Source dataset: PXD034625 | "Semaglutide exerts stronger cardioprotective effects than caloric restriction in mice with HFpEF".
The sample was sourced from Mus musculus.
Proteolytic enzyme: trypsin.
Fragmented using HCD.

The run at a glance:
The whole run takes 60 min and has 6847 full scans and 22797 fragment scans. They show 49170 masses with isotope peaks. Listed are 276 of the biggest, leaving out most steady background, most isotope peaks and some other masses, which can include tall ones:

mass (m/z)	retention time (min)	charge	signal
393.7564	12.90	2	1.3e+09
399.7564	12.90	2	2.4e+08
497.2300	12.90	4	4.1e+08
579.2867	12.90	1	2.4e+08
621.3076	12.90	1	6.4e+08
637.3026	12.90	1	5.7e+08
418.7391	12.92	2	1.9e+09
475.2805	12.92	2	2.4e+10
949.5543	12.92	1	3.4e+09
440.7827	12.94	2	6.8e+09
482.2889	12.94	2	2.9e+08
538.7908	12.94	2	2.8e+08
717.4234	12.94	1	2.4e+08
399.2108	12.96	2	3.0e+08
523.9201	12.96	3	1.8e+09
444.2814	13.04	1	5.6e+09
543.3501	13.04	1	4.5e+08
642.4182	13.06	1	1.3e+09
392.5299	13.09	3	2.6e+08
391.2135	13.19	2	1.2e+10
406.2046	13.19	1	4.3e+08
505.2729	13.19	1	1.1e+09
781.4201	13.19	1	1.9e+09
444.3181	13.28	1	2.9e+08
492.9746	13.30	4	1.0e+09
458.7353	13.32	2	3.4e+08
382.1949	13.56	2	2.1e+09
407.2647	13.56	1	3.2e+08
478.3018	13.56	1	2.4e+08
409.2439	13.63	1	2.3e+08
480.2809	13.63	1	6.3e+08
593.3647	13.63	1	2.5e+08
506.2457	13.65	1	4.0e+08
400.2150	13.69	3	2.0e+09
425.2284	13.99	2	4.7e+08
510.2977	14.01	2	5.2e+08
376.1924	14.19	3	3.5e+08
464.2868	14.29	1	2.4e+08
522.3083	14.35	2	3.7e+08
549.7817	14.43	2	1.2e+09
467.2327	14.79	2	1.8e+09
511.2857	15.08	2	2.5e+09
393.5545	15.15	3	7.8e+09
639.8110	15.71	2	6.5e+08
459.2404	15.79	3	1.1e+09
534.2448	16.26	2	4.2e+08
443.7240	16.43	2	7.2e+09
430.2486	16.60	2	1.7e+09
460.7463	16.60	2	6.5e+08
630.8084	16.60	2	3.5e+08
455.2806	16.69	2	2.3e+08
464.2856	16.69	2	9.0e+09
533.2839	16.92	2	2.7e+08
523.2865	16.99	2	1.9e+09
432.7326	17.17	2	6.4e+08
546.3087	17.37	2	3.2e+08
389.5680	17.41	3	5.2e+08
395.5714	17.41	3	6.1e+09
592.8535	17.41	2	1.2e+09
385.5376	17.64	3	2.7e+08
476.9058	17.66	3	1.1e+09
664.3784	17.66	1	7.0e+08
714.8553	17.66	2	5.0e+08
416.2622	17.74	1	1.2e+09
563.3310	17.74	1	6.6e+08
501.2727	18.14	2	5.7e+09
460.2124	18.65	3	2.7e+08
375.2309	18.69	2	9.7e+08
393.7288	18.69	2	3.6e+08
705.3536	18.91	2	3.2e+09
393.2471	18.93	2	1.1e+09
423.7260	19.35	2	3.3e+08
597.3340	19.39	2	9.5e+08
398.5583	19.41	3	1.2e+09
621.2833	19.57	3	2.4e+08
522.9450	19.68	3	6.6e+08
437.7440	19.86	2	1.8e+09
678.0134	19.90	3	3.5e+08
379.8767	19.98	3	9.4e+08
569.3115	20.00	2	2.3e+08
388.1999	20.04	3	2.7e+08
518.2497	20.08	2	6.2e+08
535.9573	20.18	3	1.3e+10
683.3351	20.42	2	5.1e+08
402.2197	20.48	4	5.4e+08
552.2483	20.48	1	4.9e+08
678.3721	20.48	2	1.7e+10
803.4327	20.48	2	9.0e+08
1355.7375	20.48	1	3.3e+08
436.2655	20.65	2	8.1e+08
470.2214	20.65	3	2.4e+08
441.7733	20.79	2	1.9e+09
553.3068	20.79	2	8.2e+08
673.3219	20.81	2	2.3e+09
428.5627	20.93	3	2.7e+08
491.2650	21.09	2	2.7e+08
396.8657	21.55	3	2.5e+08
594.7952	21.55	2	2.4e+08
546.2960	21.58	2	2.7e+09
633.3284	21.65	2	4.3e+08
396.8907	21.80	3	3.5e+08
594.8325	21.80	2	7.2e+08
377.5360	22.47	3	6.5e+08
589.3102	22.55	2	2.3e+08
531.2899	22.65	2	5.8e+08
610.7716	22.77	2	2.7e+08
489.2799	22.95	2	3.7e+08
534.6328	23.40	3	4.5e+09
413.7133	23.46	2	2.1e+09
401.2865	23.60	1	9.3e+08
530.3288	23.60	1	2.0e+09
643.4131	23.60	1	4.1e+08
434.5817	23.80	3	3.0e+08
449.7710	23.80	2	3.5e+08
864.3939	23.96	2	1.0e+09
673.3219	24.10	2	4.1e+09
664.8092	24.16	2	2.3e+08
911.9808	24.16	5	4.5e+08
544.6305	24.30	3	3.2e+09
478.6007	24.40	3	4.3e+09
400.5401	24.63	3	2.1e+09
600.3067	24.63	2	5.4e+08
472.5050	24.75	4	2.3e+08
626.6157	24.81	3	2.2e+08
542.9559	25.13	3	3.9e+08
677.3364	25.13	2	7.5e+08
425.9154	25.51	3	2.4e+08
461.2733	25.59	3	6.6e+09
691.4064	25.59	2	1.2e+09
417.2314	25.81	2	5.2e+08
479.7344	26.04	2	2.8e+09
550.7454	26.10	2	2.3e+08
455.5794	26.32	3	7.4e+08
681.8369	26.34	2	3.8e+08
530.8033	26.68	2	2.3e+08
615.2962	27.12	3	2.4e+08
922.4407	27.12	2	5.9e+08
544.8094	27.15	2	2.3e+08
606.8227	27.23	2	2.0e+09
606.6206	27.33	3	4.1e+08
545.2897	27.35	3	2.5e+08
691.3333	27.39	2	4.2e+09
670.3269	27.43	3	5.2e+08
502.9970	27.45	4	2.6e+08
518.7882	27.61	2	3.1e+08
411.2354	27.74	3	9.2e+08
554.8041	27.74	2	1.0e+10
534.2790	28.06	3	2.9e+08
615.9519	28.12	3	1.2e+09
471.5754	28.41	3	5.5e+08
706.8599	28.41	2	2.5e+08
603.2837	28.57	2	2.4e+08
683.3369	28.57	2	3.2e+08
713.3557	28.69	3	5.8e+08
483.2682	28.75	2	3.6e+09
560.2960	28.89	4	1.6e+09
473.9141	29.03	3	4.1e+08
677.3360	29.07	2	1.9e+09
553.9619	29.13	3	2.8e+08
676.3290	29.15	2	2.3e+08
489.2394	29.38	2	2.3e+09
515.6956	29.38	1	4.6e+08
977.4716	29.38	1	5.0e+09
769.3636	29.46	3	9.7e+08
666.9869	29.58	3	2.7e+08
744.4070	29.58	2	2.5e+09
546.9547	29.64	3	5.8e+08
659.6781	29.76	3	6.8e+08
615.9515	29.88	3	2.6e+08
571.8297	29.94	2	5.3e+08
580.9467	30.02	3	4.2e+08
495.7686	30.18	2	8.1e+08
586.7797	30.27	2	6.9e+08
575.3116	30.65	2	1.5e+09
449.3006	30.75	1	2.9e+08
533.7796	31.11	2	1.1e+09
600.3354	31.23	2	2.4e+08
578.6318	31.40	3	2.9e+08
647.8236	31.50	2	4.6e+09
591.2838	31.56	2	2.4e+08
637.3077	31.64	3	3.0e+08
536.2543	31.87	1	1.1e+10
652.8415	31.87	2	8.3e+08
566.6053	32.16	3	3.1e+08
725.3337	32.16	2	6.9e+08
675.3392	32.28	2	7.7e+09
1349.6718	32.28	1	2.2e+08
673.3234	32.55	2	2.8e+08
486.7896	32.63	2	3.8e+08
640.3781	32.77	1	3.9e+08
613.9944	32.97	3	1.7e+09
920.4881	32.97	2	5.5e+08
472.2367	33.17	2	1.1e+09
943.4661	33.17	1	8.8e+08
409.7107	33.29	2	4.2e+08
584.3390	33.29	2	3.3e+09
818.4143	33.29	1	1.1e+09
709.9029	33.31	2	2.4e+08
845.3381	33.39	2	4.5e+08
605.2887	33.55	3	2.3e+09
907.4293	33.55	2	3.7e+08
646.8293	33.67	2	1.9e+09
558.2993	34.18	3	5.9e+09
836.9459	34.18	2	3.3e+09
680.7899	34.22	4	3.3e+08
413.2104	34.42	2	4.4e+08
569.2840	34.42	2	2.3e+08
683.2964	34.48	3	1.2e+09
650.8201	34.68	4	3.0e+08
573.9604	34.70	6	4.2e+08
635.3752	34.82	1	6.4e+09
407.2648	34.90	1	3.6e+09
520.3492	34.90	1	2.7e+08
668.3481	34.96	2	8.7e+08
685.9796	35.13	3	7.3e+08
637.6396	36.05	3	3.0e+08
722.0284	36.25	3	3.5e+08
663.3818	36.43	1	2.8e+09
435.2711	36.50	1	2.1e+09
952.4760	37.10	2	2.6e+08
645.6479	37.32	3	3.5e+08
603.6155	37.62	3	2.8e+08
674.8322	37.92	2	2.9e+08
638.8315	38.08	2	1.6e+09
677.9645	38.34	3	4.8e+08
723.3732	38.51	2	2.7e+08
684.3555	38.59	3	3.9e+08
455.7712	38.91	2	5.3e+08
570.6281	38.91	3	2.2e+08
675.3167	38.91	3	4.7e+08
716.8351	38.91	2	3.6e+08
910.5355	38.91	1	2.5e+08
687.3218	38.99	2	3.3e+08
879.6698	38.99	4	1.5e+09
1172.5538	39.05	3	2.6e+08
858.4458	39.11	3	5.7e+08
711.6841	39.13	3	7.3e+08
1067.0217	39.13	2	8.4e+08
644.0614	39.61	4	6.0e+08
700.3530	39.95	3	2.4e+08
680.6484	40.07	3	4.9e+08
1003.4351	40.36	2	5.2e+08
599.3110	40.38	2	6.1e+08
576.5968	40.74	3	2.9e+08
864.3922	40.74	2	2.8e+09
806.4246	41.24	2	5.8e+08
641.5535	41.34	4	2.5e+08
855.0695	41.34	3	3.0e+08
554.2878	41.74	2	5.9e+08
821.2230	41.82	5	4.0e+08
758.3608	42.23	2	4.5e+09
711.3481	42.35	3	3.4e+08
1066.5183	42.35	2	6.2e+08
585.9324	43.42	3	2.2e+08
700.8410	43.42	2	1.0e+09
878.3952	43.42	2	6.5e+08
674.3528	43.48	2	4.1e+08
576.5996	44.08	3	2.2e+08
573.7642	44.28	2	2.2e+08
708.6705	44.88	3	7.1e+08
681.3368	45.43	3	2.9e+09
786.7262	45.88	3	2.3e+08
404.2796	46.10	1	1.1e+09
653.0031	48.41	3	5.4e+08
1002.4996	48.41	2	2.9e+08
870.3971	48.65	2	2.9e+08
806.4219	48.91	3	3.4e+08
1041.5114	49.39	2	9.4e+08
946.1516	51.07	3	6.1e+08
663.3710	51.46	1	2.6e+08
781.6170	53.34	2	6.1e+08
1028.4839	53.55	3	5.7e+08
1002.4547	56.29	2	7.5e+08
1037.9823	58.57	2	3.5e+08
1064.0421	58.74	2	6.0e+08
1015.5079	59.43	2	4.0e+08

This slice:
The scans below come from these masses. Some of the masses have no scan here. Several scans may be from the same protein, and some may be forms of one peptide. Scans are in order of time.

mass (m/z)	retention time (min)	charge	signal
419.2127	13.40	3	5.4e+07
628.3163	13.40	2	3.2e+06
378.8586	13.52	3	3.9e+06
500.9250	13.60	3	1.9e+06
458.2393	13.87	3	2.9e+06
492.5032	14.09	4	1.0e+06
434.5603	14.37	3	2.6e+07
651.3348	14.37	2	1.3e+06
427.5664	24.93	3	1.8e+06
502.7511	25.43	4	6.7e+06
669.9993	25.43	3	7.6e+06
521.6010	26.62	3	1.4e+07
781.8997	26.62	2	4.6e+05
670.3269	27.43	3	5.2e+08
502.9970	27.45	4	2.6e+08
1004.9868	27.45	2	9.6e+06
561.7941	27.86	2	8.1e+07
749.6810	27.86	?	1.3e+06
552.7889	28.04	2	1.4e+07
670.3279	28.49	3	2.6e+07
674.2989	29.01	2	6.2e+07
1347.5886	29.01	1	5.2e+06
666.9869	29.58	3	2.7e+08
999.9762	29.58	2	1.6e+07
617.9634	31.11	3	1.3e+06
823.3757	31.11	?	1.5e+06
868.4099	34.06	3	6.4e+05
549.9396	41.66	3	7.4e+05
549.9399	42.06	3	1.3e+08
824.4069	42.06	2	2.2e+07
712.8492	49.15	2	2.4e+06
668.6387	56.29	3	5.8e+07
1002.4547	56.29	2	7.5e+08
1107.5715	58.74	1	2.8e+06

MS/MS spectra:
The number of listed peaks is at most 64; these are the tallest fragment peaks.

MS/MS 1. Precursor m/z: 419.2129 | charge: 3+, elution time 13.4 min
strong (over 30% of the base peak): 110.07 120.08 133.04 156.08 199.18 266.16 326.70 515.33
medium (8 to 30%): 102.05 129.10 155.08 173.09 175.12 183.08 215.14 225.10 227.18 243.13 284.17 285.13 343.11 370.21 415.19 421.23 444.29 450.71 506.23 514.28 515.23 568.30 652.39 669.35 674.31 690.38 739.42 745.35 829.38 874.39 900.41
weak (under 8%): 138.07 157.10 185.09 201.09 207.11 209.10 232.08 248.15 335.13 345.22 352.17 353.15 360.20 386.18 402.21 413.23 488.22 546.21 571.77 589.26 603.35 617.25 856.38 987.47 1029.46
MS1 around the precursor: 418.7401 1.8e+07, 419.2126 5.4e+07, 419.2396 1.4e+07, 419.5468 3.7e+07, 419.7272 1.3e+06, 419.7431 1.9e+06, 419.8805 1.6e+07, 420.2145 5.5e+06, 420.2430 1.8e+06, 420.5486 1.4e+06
Identified fragments: y1 = 156.08; y2 = 284.17; y3 = 421.23; y4 = 568.30; y5 = 669.35; y6 = 829.38; y6^2+ = 415.19; y7 = 900.41; y7^2+ = 450.71; y8 = 1029.46; y8^2+ = 515.23; y9^2+ = 571.77; b2 = 227.18; y1-H2O = 138.07; y2-H2O = 266.16; y8-H2O^2+ = 506.23; a2 = 199.18; internal EA-CO = 173.09; internal EA-H2O = 183.08; internal EA = 201.09; internal LE-CO = 215.14; internal AC[Carbamidomethyl] = 232.08; internal LE = 243.13; internal FH = 285.13; internal TFH = 386.18; internal FHK = 413.23; internal TFHK = 514.28; internal C[Carbamidomethyl]TFH = 546.21; immonium E = 102.05; immonium H = 110.07; immonium F = 120.08; immonium C(cam) = 133.04
Suggested sequence: LLEAC[Carbamidomethyl]TFHKH, probability 99%
Protein: Serotransferrin (Tf, Q921I1)

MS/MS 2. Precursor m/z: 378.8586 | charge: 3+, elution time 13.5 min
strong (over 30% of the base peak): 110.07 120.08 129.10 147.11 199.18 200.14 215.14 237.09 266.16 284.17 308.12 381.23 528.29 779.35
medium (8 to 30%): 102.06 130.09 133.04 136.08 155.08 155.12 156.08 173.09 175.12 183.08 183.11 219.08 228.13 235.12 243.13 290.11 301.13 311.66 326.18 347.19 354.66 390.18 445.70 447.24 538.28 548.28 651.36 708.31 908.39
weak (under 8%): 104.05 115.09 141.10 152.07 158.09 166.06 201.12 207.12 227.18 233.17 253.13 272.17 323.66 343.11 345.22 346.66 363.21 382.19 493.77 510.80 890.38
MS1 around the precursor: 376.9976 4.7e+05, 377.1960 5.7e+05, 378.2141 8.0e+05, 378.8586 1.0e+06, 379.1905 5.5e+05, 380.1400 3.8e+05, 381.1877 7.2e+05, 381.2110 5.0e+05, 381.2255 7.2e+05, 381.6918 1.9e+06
Identified fragments: none
Suggested sequence: no confident match

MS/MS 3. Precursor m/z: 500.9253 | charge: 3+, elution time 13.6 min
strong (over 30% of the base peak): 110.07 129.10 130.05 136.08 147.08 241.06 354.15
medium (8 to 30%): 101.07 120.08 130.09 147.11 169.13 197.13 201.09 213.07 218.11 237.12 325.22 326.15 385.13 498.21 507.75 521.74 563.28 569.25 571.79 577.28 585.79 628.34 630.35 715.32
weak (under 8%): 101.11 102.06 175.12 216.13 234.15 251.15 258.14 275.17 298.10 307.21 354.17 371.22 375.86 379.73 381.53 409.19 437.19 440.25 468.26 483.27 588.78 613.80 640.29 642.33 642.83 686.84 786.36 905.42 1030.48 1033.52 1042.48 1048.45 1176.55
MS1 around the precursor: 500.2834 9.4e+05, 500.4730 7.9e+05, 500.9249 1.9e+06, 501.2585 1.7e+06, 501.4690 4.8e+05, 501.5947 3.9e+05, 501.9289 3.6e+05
Identified fragments: y1 = 147.08; y2 = 218.11; y4 = 468.26; y6 = 715.32; y7 = 786.36; y9 = 1048.45; y10 = 1176.55; y10^2+ = 588.78; y12^2+ = 686.84; b3 = 325.22; b9 = 1033.52; b10^2+ = 585.79; b11^2+ = 642.33; y1-NH3 = 130.05; y2-NH3 = 201.09; b3-H2O = 307.21; b10-NH3^2+ = 577.28; a1 = 101.11; internal SC[Carbamidomethyl]H = 385.13; internal PVKD = 440.25; internal SC[Carbamidomethyl]HL = 498.21; immonium Q = 101.07; immonium H = 110.07; immonium F = 120.08; b11^2+ iso1 = 642.83
Suggested sequence: KPVKDFASC[Carbamidomethyl]HLAQ, probability 99%
Protein: Serotransferrin (Tf, Q921I1)

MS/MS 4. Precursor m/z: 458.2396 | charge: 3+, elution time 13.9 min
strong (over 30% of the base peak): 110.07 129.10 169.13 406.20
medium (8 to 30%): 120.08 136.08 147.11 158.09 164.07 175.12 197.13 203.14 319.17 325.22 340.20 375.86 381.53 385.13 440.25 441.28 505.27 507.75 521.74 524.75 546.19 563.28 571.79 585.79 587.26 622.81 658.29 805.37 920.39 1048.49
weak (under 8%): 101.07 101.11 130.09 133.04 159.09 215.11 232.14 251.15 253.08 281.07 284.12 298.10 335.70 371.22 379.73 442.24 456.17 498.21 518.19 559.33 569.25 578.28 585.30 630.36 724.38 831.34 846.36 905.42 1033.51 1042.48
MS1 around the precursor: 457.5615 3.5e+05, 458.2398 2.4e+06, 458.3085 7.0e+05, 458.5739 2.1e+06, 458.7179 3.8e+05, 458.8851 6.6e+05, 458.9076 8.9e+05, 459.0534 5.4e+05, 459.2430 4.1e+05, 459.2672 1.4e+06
Relative to scan 3, the neutral mass is about 128.06 Da lighter. Shared peaks include that scan's b3, b9 and b10^2+. Shifted by that mass: that scan's y4 to 340.20 (y3 here), y6 to 587.26 (y5 here), y7 to 658.29 (y6 here), y9 to 920.39 (y8 here), y10 to 1048.49 (y9 here).
Identified fragments: y2 = 203.14; y3 = 340.20; y5 = 587.26; y6 = 658.29; y7 = 805.37; y8 = 920.39; y9 = 1048.49; y9^2+ = 524.75; y11^2+ = 622.81; b3 = 325.22; b9 = 1033.51; b10^2+ = 585.79; y5-H2O = 569.25; a1 = 101.11; internal SC[Carbamidomethyl]H = 385.13; internal PVKD = 440.25; internal ASC[Carbamidomethyl]H = 456.17; internal SC[Carbamidomethyl]HL = 498.21; immonium H = 110.07; immonium F = 120.08; immonium C(cam) = 133.04
Suggested sequence: KPVKDFASC[Carbamidomethyl]HLA, probability 99%
Protein: Serotransferrin (Tf, Q921I1)

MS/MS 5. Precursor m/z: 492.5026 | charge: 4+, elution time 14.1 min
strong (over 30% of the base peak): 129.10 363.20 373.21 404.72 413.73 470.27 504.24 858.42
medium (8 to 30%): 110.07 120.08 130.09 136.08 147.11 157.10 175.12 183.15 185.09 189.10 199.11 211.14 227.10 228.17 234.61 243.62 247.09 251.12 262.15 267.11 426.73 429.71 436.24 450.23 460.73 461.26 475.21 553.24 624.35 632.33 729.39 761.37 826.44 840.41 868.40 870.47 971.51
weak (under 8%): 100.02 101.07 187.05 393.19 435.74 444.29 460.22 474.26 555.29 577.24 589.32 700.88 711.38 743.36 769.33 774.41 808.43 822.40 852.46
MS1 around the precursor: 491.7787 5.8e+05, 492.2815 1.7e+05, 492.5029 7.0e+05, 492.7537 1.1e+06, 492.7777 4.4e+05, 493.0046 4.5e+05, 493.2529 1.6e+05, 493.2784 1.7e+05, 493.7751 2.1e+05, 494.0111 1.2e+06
Identified fragments: y1 = 147.11; y3 = 373.21; y4 = 474.26; y6 = 632.33; y7 = 761.37; y8 = 858.42; y8^2+ = 429.71; y9 = 971.51; y1-H2O = 129.10; y1-NH3 = 130.09; y7-H2O = 743.36; y8-H2O = 840.41; y14-H2O^2+ = 808.43; immonium F = 120.08
Suggested sequence: DDTKC[Carbamidomethyl]FVKLPEGTTPEK as its M+2 isotope, probability 90%
Protein: Serotransferrin (Tf, Q921I1)

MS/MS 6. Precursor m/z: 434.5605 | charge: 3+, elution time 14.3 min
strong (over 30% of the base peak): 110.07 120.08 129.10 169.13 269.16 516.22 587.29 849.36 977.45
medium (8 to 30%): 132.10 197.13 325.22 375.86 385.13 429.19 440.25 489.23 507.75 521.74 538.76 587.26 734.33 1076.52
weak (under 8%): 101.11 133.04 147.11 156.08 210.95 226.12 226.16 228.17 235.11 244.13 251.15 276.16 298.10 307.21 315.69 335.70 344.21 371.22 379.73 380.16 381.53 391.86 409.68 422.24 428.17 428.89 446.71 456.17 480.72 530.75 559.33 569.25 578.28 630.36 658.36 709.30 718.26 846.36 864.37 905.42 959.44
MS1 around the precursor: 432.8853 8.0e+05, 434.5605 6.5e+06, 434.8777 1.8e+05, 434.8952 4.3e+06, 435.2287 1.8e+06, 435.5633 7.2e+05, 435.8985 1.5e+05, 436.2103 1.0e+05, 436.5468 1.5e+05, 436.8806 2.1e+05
Against scan 4, this peptide measures about 71.04 Da lighter. Shared peaks include scan 4's b3. Moved by the same mass: scan 4's y2 to 132.10 (y1 here), y3 to 269.16 (y2 here), y5 to 516.22 (y4 here), y6 to 587.26 (y5 here), y7 to 734.33 (y6 here).
Identified fragments: y1 = 132.10; y2 = 269.16; y3 = 429.19; y4 = 516.22; y5 = 587.26; y6 = 734.33; y7 = 849.36; y8 = 977.45; y8^2+ = 489.23; y9 = 1076.52; y9^2+ = 538.76; y10^2+ = 587.29; y10^3+ = 391.86; b2 = 226.16; b3 = 325.22; y2-H2O = 251.15; y5-H2O = 569.25; y8-H2O = 959.44; y8-NH3^2+ = 480.72; y10-H2O^2+ = 578.28; b3-H2O = 307.21; b5-NH3^2+ = 276.16; a1 = 101.11; precursor-NH3^3+ = 428.89; internal PV-CO = 169.13; internal PV = 197.13; internal VK = 228.17; internal KD = 244.13; internal C[Carbamidomethyl]H = 298.10; internal SC[Carbamidomethyl]H = 385.13; internal PVKD = 440.25; internal ASC[Carbamidomethyl]H = 456.17; internal PVKDFA = 658.36; immonium H = 110.07; immonium F = 120.08; immonium C(cam) = 133.04
Suggested sequence: KPVKDFASC[Carbamidomethyl]HL, probability 99%
Protein: Serotransferrin (Tf, Q921I1)

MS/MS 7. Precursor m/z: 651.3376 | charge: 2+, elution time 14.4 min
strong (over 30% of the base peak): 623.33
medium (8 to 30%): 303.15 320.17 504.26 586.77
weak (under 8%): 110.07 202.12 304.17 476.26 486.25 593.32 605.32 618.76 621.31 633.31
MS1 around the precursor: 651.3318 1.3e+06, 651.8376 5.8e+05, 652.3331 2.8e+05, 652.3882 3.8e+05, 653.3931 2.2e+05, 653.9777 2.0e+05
Identified fragments: immonium H = 110.07
Suggested sequence: KPVKDFASC[Carbamidomethyl]HL, probability 30%
Protein: Serotransferrin (Tf, Q921I1), if the peptide is right

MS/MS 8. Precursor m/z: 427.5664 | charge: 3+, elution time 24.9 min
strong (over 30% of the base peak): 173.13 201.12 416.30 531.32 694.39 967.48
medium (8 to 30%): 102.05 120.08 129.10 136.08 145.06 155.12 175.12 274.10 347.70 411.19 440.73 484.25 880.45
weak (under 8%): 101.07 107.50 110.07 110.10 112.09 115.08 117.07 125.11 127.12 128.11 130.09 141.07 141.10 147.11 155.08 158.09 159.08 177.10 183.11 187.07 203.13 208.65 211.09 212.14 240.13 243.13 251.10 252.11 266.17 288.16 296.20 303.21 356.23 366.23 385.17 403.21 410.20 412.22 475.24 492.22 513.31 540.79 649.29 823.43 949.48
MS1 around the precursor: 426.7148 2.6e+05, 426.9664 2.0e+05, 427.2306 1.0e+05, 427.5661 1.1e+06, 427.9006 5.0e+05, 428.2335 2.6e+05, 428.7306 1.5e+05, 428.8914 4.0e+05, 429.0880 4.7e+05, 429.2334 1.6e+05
Identified fragments: y1 = 175.12; y6 = 823.43; y6^2+ = 412.22; y7 = 880.45; y7^2+ = 440.73; y8 = 967.48; y8^2+ = 484.25; y9^2+ = 540.79; b2 = 201.12; b7 = 694.39; b7^2+ = 347.70; y1-NH3 = 158.09; y8-H2O = 949.48; y8-H2O^2+ = 475.24; b2-H2O = 183.11; b3-H2O = 296.20; a2 = 173.13; internal SG-CO = 117.07; internal SG = 145.06; internal SLS = 288.16; immonium H = 110.07; immonium R-NH3 = 112.09; immonium F = 120.08
Suggested sequence: ISLSGVHH[Carbamidomethyl]FAR, probability 50%; else ISLSGVH[Carbamidomethyl]HFAR, probability 20%
Too few site-determining ions to place the modification firmly.
Protein: Calsyntenin-1 (Clstn1, Q9EPL2), if the peptide is right

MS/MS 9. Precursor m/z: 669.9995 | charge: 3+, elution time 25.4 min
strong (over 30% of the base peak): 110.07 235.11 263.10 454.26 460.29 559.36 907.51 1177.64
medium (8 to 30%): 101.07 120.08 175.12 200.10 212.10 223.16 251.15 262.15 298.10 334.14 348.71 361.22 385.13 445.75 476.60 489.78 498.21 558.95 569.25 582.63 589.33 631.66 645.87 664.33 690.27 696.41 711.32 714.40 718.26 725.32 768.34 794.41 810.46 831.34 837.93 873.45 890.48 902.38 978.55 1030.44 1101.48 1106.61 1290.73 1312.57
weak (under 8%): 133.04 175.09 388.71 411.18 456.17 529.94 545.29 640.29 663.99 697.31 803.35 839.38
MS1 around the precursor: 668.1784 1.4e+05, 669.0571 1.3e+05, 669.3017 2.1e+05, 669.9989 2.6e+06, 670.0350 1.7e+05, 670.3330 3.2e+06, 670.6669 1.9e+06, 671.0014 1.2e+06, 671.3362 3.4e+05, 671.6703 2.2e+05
Identified fragments: y1 = 175.12; y2 = 262.15; y3 = 361.22; y4 = 460.29; y5 = 559.36; y6 = 696.41; y6^2+ = 348.71; y7 = 810.46; y8 = 907.51; y8^2+ = 454.26; y9 = 978.55; y9^2+ = 489.78; y10 = 1106.61; y11 = 1177.64; y11^2+ = 589.33; y12 = 1290.73; y12^2+ = 645.87; y13^2+ = 714.40; y14^2+ = 794.41; y15^2+ = 837.93; y15^3+ = 558.95; y16^2+ = 873.45; y16^3+ = 582.63; y17^3+ = 631.66; b2 = 263.10; b3 = 334.14; b6 = 718.26; b7 = 831.34; b8 = 902.38; b9 = 1030.44; b10 = 1101.48; b12 = 1312.57; b13^2+ = 725.32; y8-NH3 = 890.48; y8-NH3^2+ = 445.75; y10-NH3^2+ = 545.29; a2 = 235.11; a6 = 690.27; a7 = 803.35; precursor-H2O^3+ = 663.99; precursor-NH3^3+ = 664.33; internal AQ = 200.10; internal PN = 212.10; internal HL-CO = 223.16; internal HL = 251.15; internal C[Carbamidomethyl]H = 298.10; internal SC[Carbamidomethyl]H = 385.13; internal C[Carbamidomethyl]HL = 411.18; internal ASC[Carbamidomethyl]H = 456.17; internal SC[Carbamidomethyl]HL = 498.21; immonium Q = 101.07; immonium H = 110.07; immonium F = 120.08; immonium C(cam) = 133.04
Suggested sequence: DFASC[Carbamidomethyl]HLAQAPNHVVVSR, probability 99%
Protein: Serotransferrin (Tf, Q921I1)

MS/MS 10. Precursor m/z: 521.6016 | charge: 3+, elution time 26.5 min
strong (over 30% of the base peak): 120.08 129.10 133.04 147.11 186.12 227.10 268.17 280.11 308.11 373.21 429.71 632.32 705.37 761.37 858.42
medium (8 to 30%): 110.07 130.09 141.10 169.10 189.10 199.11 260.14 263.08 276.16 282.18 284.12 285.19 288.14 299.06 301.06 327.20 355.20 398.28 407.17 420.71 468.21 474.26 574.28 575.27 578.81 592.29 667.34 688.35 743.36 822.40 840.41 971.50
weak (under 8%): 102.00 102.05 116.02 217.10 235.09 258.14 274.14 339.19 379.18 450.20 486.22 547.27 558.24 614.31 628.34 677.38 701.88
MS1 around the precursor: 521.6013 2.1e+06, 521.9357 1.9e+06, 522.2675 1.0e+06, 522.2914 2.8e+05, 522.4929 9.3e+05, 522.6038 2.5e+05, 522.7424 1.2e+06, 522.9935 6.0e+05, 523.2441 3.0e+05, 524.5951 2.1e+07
Identified fragments: y1 = 147.11; y2 = 276.16; y3 = 373.21; y4 = 474.26; y6 = 632.32; y7 = 761.37; y8 = 858.42; y8^2+ = 429.71; y9 = 971.50; y10^2+ = 578.81; y11^2+ = 628.34; y12^2+ = 701.88; b2 = 308.11; b3 = 407.17; b4 = 592.29; b5 = 705.37; y1-H2O = 129.10; y1-NH3 = 130.09; y2-H2O = 258.14; y3-H2O = 355.20; y6-H2O = 614.31; y7-H2O = 743.36; y8-H2O = 840.41; y8-H2O^2+ = 420.71; b4-H2O = 574.28; b4-NH3 = 575.27; b4-NH3^2+ = 288.14; b5-NH3 = 688.35; a1 = 133.04; a2 = 280.11; a3 = 379.18; a5 = 677.38; internal TP = 199.11; internal PE = 227.10; internal PEG = 284.12; internal VK[Carbamidomethyl] = 285.19; internal VK[Carbamidomethyl]L = 398.28; internal PEGTT = 486.22; immonium E = 102.05; immonium F = 120.08
Suggested sequence: C[Carbamidomethyl]FVK[Carbamidomethyl]LPEGTTPEK, probability 90%
Protein: Serotransferrin (Tf, Q921I1)

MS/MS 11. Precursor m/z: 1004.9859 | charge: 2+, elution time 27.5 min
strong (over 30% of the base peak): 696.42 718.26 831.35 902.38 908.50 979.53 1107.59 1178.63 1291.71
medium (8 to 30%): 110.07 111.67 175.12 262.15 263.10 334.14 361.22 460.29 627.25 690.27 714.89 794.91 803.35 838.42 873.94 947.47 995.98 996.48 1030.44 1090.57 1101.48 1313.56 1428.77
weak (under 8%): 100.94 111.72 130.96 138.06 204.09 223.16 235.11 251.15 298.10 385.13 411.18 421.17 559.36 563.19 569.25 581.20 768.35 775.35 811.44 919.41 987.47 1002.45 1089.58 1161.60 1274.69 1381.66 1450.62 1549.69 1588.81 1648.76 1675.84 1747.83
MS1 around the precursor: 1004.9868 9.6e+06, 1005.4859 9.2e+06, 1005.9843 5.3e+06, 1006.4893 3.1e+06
Compared with scan 9, the neutral mass is about 0.98 Da heavier. Recurring here: scan 9's b9, b10, y1, y2, y3, y4, y5 and y6. Shifted by that mass: that scan's b12 to 1313.56, y7 to 811.44, y8 to 908.50, y9 to 979.53, y10 to 1107.59.
Identified fragments: y1 = 175.12; y2 = 262.15; y3 = 361.22; y4 = 460.29; y5 = 559.36; y6 = 696.42; y7 = 811.44; y8 = 908.50; y9 = 979.53; y10 = 1107.59; y11 = 1178.63; y12 = 1291.71; y13 = 1428.77; y13^2+ = 714.89; y14 = 1588.81; y14^2+ = 794.91; y15 = 1675.84; y15^2+ = 838.42; y16^2+ = 873.94; y17^2+ = 947.47; b2 = 263.10; b3 = 334.14; b4 = 421.17; b5 = 581.20; b6 = 718.26; b7 = 831.35; b8 = 902.38; b9 = 1030.44; b10 = 1101.48; b12 = 1313.56; b13 = 1450.62; b14 = 1549.69; b14^2+ = 775.35; b15 = 1648.76; b16 = 1747.83; y10-H2O = 1089.58; y10-NH3 = 1090.57; y11-NH3 = 1161.60; y12-NH3 = 1274.69; b5-H2O = 563.19; a2 = 235.11; a6 = 690.27; a7 = 803.35; a9 = 1002.45; precursor-H2O^2+ = 995.98; precursor-NH3^2+ = 996.48; internal HL-CO = 223.16; internal HL = 251.15; internal C[Carbamidomethyl]H = 298.10; internal SC[Carbamidomethyl]H = 385.13; internal C[Carbamidomethyl]HL = 411.18; immonium H = 110.07
Suggested sequence: DFASC[Carbamidomethyl]HLAQAPN[Deamidated]HVVVSR, probability 99%
Protein: Serotransferrin (Tf, Q921I1)

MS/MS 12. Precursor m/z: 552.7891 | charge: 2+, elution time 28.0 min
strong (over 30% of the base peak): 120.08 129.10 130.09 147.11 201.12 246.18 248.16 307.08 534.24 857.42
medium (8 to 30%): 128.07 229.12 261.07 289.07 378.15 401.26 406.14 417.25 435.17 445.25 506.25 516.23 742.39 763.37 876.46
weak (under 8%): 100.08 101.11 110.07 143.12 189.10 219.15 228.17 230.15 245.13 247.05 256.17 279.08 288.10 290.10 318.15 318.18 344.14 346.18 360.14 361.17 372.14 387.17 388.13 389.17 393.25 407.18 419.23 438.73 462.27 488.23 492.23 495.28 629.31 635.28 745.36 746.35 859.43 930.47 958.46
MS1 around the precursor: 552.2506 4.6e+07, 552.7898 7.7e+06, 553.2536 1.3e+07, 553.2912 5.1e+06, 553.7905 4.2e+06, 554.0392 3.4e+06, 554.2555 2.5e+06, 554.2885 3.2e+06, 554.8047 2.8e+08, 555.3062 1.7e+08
Identified fragments: y1 = 147.11; y2 = 248.16; y6 = 763.37; y7 = 876.46; y7^2+ = 438.73; y8^2+ = 495.28; b2 = 229.12; b6 = 742.39; b7 = 857.42; b8 = 958.46; y1-H2O = 129.10; y1-NH3 = 130.09; y2-H2O = 230.15; y6-H2O = 745.36; y6-NH3 = 746.35; y7-NH3 = 859.43; a2 = 201.12; a8 = 930.47; immonium K = 101.11; immonium F = 120.08
Suggested sequence: DLLFRD[Dehydrated]DTK, probability 80%; else DLLFRDD[Dehydrated]TK, probability 10%
Too few site-determining ions to place the modification firmly.
Protein: Serotransferrin (Tf, Q921I1)

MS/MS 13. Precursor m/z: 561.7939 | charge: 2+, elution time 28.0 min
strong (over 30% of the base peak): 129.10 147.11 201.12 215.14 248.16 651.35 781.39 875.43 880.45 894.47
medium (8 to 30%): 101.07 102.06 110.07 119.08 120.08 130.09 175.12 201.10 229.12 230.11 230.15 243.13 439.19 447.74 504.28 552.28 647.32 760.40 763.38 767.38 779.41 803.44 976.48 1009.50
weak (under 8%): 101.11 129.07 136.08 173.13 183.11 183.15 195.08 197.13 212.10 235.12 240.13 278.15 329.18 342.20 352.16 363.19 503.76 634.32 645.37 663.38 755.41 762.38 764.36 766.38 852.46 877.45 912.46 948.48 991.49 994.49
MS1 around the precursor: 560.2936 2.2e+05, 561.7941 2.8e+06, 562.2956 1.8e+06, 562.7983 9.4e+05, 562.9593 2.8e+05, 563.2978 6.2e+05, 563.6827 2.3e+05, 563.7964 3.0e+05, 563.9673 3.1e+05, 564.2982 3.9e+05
Identified fragments: y1 = 147.11; y2 = 248.16; y3 = 363.19; y5 = 634.32; y6 = 781.39; y7 = 894.47; y7^2+ = 447.74; y8^2+ = 504.28; b2 = 229.12; b3 = 342.20; b5 = 645.37; b6 = 760.40; b7 = 875.43; b8 = 976.48; y1-H2O = 129.10; y1-NH3 = 130.09; y2-H2O = 230.15; y6-H2O = 763.38; y6-NH3 = 764.36; y7-NH3 = 877.45; a2 = 201.12; a8 = 948.48; immonium K = 101.11; immonium F = 120.08
Suggested sequence: DLLFRDDTK, probability 99%
Protein: Serotransferrin (Tf, Q921I1)

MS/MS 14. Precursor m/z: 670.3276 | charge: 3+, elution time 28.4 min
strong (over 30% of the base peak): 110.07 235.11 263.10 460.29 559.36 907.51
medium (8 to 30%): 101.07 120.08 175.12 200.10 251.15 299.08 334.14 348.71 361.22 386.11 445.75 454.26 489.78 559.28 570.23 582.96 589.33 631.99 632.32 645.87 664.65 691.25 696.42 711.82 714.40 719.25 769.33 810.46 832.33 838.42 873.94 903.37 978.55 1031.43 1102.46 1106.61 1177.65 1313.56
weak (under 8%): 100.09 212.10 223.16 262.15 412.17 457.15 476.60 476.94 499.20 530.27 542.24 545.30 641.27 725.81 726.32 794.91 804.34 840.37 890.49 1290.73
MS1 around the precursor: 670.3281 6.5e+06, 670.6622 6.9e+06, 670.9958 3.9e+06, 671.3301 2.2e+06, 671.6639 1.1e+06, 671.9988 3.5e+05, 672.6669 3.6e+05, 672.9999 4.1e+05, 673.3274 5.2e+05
Identified fragments: none
Suggested sequence: no peptide assigned

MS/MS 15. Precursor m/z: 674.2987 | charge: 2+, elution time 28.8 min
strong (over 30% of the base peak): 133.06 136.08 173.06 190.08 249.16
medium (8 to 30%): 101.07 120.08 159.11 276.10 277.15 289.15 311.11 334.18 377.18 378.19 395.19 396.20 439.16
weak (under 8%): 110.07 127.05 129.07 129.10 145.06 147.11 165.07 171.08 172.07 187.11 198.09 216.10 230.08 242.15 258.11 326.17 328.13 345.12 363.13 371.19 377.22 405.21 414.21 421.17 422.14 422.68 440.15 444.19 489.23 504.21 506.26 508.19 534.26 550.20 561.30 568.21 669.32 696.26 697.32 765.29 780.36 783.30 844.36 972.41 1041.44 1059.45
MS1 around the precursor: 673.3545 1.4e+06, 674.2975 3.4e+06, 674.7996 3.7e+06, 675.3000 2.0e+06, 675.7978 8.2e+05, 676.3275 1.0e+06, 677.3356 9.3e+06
Identified fragments: y1 = 133.06; y2 = 190.08; y3 = 289.15; b2 = 277.15; b3 = 334.18; b4 = 405.21; b5 = 534.26; b6 = 697.32; b7 = 844.36; b8 = 972.41; b9 = 1059.45; y2-H2O = 172.07; y2-NH3 = 173.06; b7-CH4SO = 780.36; b9-H2O = 1041.44; a2 = 249.16; a4 = 377.22; a5 = 506.26; a6 = 669.32; internal GA = 129.07; internal SV-CO = 159.11; internal SV = 187.11; internal QS-H2O = 198.09; internal QS = 216.10; internal LGA = 242.15; internal GAE = 258.11; internal M[Oxidation]Q = 276.10; internal YM[Oxidation] = 311.11; internal M[Oxidation]QS-H2O = 345.12; internal M[Oxidation]QS = 363.13; internal LGAE = 371.19; internal GAEY = 421.17; internal EYM[Oxidation]-H2O = 422.14; internal YM[Oxidation]Q = 439.16; internal EYM[Oxidation] = 440.15; internal EYM[Oxidation]Q = 568.21; immonium Q = 101.07; immonium Y = 136.08
Suggested sequence: YLGAEYM[Oxidation]QSVGN, probability 99%
Protein: Serotransferrin (Tf, Q921I1)

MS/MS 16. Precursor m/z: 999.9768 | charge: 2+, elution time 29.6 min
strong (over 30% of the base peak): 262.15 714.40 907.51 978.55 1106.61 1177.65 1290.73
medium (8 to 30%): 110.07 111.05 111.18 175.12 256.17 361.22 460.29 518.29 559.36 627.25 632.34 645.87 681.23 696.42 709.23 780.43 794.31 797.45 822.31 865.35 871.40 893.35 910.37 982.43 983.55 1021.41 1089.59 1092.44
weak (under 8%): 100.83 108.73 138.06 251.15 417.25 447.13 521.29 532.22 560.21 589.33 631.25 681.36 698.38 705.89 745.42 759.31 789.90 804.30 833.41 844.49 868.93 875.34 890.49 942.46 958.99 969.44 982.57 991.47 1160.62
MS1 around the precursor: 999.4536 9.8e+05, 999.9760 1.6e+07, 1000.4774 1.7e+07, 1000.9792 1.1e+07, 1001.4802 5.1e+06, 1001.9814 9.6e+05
Against scan 9, the neutral mass is about 9.04 Da lighter. The peaks in common include scan 9's y8, y9, y10, y11, y11^2+, y12, y12^2+ and y13^2+. Moved by the same mass: that scan's b6 to 709.23, b7 to 822.31, b8 to 893.35, b9 to 1021.41, b10 to 1092.44.
Identified fragments: y1 = 175.12; y2 = 262.15; y3 = 361.22; y4 = 460.29; y5 = 559.36; y6 = 696.42; y8 = 907.51; y9 = 978.55; y10 = 1106.61; y11 = 1177.65; y11^2+ = 589.33; y12 = 1290.73; y12^2+ = 645.87; y13^2+ = 714.40; y14^2+ = 789.90; y15^2+ = 833.41; y16^2+ = 868.93; y17^2+ = 942.46; b6 = 709.23; b7 = 822.31; b8 = 893.35; b9 = 1021.41; b10 = 1092.44; y8-NH3 = 890.49; y10-NH3 = 1089.59; y11-NH3 = 1160.62; y13-NH3^2+ = 705.89; b7-H2O = 804.30; b8-H2O = 875.34; a6 = 681.23; a7 = 794.31; a8 = 865.35; precursor-NH3^2+ = 991.47; internal HL = 251.15; internal ASC[Trioxidation]H = 447.13; immonium H = 110.07
Suggested sequence: DFASC[Trioxidation]HLAQAPNHVVVSR, probability 90%
Protein: Serotransferrin (Tf, Q921I1)

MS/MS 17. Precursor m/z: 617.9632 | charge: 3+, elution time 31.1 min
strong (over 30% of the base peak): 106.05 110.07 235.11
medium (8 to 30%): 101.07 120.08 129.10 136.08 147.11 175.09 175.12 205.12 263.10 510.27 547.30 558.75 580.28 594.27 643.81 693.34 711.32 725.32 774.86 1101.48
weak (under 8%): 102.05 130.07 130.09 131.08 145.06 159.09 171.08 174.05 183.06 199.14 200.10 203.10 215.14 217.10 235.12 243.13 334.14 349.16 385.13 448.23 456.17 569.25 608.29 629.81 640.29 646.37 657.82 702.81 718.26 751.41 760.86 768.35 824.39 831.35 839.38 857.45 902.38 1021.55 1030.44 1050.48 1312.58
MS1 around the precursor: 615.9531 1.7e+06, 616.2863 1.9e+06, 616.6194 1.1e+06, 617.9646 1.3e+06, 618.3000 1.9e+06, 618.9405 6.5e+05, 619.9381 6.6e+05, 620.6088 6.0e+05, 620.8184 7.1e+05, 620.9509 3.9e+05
Against scan 9, the neutral mass is about 156.11 Da lighter. Recurring here: that scan's b3, b6, b7, b8, b9, b10, b12 and b13^2+. Moved by the same mass: scan 9's y8 to 751.41 (y7 here), y11 to 1021.55 (y10 here).
Identified fragments: y1 = 106.05; y2 = 205.12; y7 = 751.41; y10 = 1021.55; b2 = 263.10; b3 = 334.14; b6 = 718.26; b7 = 831.35; b8 = 902.38; b9 = 1030.44; b10 = 1101.48; b12 = 1312.58; b13^2+ = 725.32; b14^2+ = 774.86; b15^2+ = 824.39; a2 = 235.11; internal VV = 199.14; internal AQ = 200.10; internal PNH = 349.16; internal SC[Carbamidomethyl]H = 385.13; internal PNHV = 448.23; internal ASC[Carbamidomethyl]H = 456.17; internal PNHVV = 547.30; internal PNHVVV = 646.37; immonium Q = 101.07; immonium H = 110.07; immonium F = 120.08
Suggested sequence: DFASC[Carbamidomethyl]HLAQAPNHVVVS, probability 99%
Protein: Serotransferrin (Tf, Q921I1)

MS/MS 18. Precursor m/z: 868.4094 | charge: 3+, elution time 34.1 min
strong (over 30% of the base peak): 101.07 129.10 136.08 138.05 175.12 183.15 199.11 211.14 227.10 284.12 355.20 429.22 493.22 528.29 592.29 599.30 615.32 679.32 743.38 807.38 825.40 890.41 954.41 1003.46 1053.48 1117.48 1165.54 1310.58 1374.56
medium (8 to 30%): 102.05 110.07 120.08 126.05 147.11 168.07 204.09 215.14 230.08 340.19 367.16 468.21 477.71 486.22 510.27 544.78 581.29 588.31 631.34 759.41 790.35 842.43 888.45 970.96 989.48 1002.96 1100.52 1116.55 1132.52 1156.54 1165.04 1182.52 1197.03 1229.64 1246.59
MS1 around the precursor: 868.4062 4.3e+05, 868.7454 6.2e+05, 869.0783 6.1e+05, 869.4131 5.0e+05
Identified fragments: y1 = 175.12; y4 = 493.22; y5 = 592.29; y6 = 679.32; y7 = 807.38; y8 = 954.41; y8^2+ = 477.71; y9 = 1117.48; y17^2+ = 1002.96; y18^2+ = 1053.48; y20^2+ = 1132.52; y21^2+ = 1197.03; b2 = 211.14; b3 = 340.19; b6 = 599.30; b8 = 825.40; b10 = 1116.55; b11 = 1229.64; b11^2+ = 615.32; y4-CH4SO = 429.22; y5-CH4SO = 528.29; y7-CH4SO = 743.38; y7-NH3 = 790.35; y10-CH4SO = 1182.52; y12-CH4SO = 1310.58; y17-CH4SO^2+ = 970.96; y20-CH4SO^2+ = 1100.52; y21-CH4SO^2+ = 1165.04; b6-H2O = 581.29; b16-NH3^2+ = 890.41; a2 = 183.15; internal TP = 199.11; internal PE = 227.10; internal PEG = 284.12; internal PEK = 355.20; internal PEGTT = 486.22; internal PEKYL = 631.34; immonium Q = 101.07; immonium E = 102.05; immonium Y = 136.08; y17^2+ iso1 = 1003.46; y21-CH4SO^2+ iso1 = 1165.54
Suggested sequence: LPEGTTPEKYLGAEYM[Oxidation]QSVGNM[Oxidation]R, probability 99%
Protein: Serotransferrin (Tf, Q921I1)

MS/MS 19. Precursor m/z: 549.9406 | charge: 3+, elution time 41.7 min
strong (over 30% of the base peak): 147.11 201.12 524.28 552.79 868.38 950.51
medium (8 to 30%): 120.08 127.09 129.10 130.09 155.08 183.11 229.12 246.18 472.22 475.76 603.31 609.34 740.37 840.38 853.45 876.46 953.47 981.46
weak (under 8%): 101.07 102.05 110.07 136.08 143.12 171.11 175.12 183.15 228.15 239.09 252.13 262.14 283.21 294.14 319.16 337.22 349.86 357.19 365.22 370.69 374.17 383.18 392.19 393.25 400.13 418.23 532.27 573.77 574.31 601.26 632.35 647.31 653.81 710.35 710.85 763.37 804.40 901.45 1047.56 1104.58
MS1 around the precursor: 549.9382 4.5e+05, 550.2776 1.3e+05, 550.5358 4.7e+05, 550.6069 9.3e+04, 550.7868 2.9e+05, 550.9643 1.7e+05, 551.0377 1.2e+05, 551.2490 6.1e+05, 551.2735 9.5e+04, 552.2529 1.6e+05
Relative to scan 13, the neutral mass is about 525.23 Da heavier. The peaks in common include scan 13's b2 and y1. Moved by the same mass, divided by the ion's charge: scan 13's y7^2+ to 710.35 (y11^2+ here).
Identified fragments: y1 = 147.11; y2 = 246.18; y3 = 393.25; y10^2+ = 653.81; y11^2+ = 710.35; b2 = 229.12; b9 = 1104.58; b9^2+ = 552.79; y1-H2O = 129.10; y1-NH3 = 130.09; a2 = 201.12; immonium F = 120.08; y11^2+ iso1 = 710.85
Suggested sequence: DLLFRDDTKC[Trioxidation]FVK, probability 85%
Protein: Serotransferrin (Tf, Q921I1)

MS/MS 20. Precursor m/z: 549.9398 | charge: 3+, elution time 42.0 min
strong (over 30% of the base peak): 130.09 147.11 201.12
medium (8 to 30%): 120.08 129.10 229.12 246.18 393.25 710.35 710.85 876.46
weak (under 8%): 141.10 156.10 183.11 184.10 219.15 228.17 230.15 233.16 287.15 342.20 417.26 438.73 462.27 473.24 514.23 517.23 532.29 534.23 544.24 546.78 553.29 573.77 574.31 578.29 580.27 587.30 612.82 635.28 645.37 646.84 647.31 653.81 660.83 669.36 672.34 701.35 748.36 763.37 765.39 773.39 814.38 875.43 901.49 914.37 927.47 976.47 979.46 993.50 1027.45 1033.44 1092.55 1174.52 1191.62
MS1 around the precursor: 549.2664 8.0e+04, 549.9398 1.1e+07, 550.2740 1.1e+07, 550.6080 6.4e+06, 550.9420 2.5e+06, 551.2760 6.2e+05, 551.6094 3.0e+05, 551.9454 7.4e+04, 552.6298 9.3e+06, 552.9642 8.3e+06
The same precursor as scan 19 and at about the same time. Recurring here: scan 19's b2, y1, y2, y3, y10^2+ and y11^2+.
Identified fragments: y1 = 147.11; y2 = 246.18; y3 = 393.25; y4 = 544.24; y5 = 672.34; y6 = 773.39; y9^2+ = 580.27; y10^2+ = 653.81; y11^2+ = 710.35; b2 = 229.12; b3 = 342.20; b5 = 645.37; b7 = 875.43; b8 = 976.47; y1-H2O = 129.10; y1-NH3 = 130.09; y2-H2O = 228.17; y11-H2O^2+ = 701.35; a2 = 201.12; internal TK = 230.15; internal LFR = 417.26; internal LFRD = 532.29; internal FRDD = 534.23; immonium F = 120.08; y11^2+ iso1 = 710.85
Suggested sequence: DLLFRDDTKC[Trioxidation]FVK, probability 90%
Protein: Serotransferrin (Tf, Q921I1)

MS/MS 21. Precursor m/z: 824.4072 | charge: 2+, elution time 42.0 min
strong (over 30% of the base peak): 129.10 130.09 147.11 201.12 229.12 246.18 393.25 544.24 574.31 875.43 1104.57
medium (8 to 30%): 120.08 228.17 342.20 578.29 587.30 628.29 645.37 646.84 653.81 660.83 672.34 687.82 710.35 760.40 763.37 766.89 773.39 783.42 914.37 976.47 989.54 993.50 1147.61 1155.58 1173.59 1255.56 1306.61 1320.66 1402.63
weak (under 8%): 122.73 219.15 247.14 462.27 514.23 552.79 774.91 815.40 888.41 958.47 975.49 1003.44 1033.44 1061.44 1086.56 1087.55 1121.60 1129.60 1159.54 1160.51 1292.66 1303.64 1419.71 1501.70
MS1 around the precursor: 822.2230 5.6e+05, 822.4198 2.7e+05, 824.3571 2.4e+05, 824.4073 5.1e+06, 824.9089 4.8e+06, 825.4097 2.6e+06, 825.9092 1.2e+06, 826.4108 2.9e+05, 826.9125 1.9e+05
The same neutral mass as scan 19, in a different charge state and at about the same time. The peaks in common include scan 19's b2, b9, b9^2+, y1, y2, y3, y10^2+ and y11^2+.
Identified fragments: y1 = 147.11; y2 = 246.18; y3 = 393.25; y4 = 544.24; y5 = 672.34; y6 = 773.39; y7 = 888.41; y8 = 1003.44; y9 = 1159.54; y10 = 1306.61; y10^2+ = 653.81; y11^2+ = 710.35; y12^2+ = 766.89; b2 = 229.12; b3 = 342.20; b5 = 645.37; b6 = 760.40; b7 = 875.43; b8 = 976.47; b9 = 1104.57; b9^2+ = 552.79; b10 = 1255.56; b10^2+ = 628.29; b11 = 1402.63; b12 = 1501.70; y1-H2O = 129.10; y1-NH3 = 130.09; y2-H2O = 228.17; b8-H2O = 958.47; b9-H2O = 1086.56; b9-NH3 = 1087.55; a2 = 201.12; precursor-H2O^2+ = 815.40; internal FV-CO = 219.15; internal FV = 247.14; immonium F = 120.08
Suggested sequence: DLLFRDDTKC[Trioxidation]FVK, probability 90%
Protein: Serotransferrin (Tf, Q921I1)

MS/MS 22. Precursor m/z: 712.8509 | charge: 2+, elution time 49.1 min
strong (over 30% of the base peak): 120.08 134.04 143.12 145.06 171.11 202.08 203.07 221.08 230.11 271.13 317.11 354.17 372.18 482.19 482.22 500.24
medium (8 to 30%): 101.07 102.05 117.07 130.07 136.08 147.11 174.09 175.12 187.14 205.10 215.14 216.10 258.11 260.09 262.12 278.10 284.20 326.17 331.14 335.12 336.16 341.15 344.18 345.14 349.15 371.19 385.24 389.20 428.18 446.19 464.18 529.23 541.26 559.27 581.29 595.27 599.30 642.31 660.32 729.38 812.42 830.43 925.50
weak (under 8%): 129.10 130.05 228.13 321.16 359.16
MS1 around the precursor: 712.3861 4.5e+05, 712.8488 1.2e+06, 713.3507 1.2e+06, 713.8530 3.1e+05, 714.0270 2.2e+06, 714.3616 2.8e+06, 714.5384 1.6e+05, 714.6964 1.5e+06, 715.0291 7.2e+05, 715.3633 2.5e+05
Identified fragments: y1 = 134.04; y2 = 221.08; y3 = 278.10; y4 = 335.12; y5 = 482.19; y6 = 595.27; b2 = 171.11; b3 = 284.20; b4 = 385.24; b7 = 729.38; b8 = 830.43; y2-H2O = 203.07; y3-H2O = 260.09; y4-H2O = 317.11; y5-H2O = 464.18; b8-H2O = 812.42; b9-H2O = 925.50; a2 = 143.12; internal GS-CO = 117.07; internal GS = 145.06; internal LT-CO = 187.14; internal GGS = 202.08; internal FG = 205.10; internal LT = 215.14; internal SQ = 216.10; internal QE-CO = 230.11; internal QE = 258.11; internal FGG = 262.12; internal ETL-H2O = 326.17; internal QET-H2O = 341.15; internal ETL = 344.18; internal SQE = 345.14; internal FGGS = 349.15; internal QET = 359.16; internal TSQE = 446.19; immonium Q = 101.07; immonium E = 102.05; immonium F = 120.08
Suggested sequence: AVLTSQETLFGGSD, probability 99%
Protein: Serotransferrin (Tf, Q921I1)

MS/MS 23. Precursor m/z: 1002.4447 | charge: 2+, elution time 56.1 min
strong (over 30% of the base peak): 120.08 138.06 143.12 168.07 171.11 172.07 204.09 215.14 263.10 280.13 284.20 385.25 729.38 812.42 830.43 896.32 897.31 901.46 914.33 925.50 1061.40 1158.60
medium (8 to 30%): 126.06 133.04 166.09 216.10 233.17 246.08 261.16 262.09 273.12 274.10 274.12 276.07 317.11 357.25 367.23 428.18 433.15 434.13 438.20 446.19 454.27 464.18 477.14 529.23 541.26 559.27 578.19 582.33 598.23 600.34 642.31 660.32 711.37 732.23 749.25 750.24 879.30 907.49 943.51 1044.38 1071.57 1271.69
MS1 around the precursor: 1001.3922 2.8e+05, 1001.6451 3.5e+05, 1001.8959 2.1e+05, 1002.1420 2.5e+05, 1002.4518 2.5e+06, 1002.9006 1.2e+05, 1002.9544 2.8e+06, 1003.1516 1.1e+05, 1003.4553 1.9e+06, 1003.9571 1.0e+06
Relative to scan 22, this peptide measures about 579.19 Da heavier. Recurring here: that scan's b2, b3, b4, b7 and b8.
Identified fragments: y1 = 166.09; y2 = 280.13; y4 = 438.20; y5 = 598.23; y9 = 914.33; y10 = 1061.40; b2 = 171.11; b3 = 284.20; b4 = 385.25; b6 = 600.34; b7 = 729.38; b8 = 830.43; b9 = 943.51; y2-NH3 = 263.10; y9-H2O = 896.32; y9-NH3 = 897.31; y10-NH3 = 1044.38; b4-H2O = 367.23; b5-H2O = 454.27; b6-H2O = 582.33; b7-H2O = 711.37; b8-H2O = 812.42; b9-H2O = 925.50; a2 = 143.12; a4 = 357.25; internal GN = 172.07; internal LT = 215.14; internal SQ = 216.10; internal LF-CO = 233.17; internal LF = 261.16; internal C[Carbamidomethyl]T = 262.09; internal TGN = 273.12; internal DC[Carbamidomethyl] = 276.07; internal GGSD = 317.11; internal C[Carbamidomethyl]TGN = 433.15; internal DC[Carbamidomethyl]TG = 434.13; internal TSQE = 446.19; immonium F = 120.08; immonium C(cam) = 133.04
Suggested sequence: AVLTSQETLFGGSDC[Carbamidomethyl]TGNF, probability 90%
Protein: Serotransferrin (Tf, Q921I1)

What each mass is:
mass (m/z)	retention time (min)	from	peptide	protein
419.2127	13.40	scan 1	LLEAC[Carbamidomethyl]TFHKH	Tf
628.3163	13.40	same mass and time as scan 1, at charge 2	LLEAC[Carbamidomethyl]TFHKH	Tf
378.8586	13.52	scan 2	unknown	-
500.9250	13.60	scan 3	KPVKDFASC[Carbamidomethyl]HLAQ	Tf
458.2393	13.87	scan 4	KPVKDFASC[Carbamidomethyl]HLA	Tf
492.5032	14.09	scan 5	DDTKC[Carbamidomethyl]FVKLPEGTTPEK as its M+2 isotope	Tf
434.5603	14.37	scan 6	KPVKDFASC[Carbamidomethyl]HL	Tf
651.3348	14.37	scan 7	KPVKDFASC[Carbamidomethyl]HL (only a guess)	Tf, if the peptide is right
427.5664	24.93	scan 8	ISLSGVHH[Carbamidomethyl]FAR (uncertain)	Clstn1, if the peptide is right
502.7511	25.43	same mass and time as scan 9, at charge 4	DFASC[Carbamidomethyl]HLAQAPNHVVVSR	Tf
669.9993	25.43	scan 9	DFASC[Carbamidomethyl]HLAQAPNHVVVSR	Tf
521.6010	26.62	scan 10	C[Carbamidomethyl]FVK[Carbamidomethyl]LPEGTTPEK	Tf
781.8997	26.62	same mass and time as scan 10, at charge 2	C[Carbamidomethyl]FVK[Carbamidomethyl]LPEGTTPEK	Tf
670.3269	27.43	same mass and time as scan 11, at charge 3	DFASC[Carbamidomethyl]HLAQAPN[Deamidated]HVVVSR	Tf
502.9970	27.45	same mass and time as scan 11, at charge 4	DFASC[Carbamidomethyl]HLAQAPN[Deamidated]HVVVSR	Tf
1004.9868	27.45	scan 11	DFASC[Carbamidomethyl]HLAQAPN[Deamidated]HVVVSR	Tf
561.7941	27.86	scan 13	DLLFRDDTK	Tf
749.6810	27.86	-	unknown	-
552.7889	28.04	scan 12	DLLFRD[Dehydrated]DTK (site uncertain)	Tf
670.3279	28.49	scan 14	unknown	-
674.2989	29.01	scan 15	YLGAEYM[Oxidation]QSVGN	Tf
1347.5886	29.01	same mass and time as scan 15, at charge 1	YLGAEYM[Oxidation]QSVGN	Tf
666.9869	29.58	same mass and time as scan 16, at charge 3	DFASC[Trioxidation]HLAQAPNHVVVSR	Tf
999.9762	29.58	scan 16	DFASC[Trioxidation]HLAQAPNHVVVSR	Tf
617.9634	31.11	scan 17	DFASC[Carbamidomethyl]HLAQAPNHVVVS	Tf
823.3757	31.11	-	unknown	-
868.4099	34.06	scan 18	LPEGTTPEKYLGAEYM[Oxidation]QSVGNM[Oxidation]R	Tf
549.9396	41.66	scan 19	DLLFRDDTKC[Trioxidation]FVK	Tf
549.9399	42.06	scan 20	DLLFRDDTKC[Trioxidation]FVK	Tf
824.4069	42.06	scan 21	DLLFRDDTKC[Trioxidation]FVK	Tf
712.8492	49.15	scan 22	AVLTSQETLFGGSD	Tf
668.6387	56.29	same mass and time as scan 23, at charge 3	AVLTSQETLFGGSDC[Carbamidomethyl]TGNF	Tf
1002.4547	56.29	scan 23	AVLTSQETLFGGSDC[Carbamidomethyl]TGNF	Tf
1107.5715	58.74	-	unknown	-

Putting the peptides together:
- Scans 1, 3, 4, 5, 6, 9, 10, 11, 12, 13, 15, 16, 17, 18, 19, 20, 21, 22 and 23: 14 peptides of Serotransferrin (Tf, Q921I1). These scans cover residues 589-610, 619-637, 646-681 and 688-697 of its 697 residues. Scan 7 may belong here too.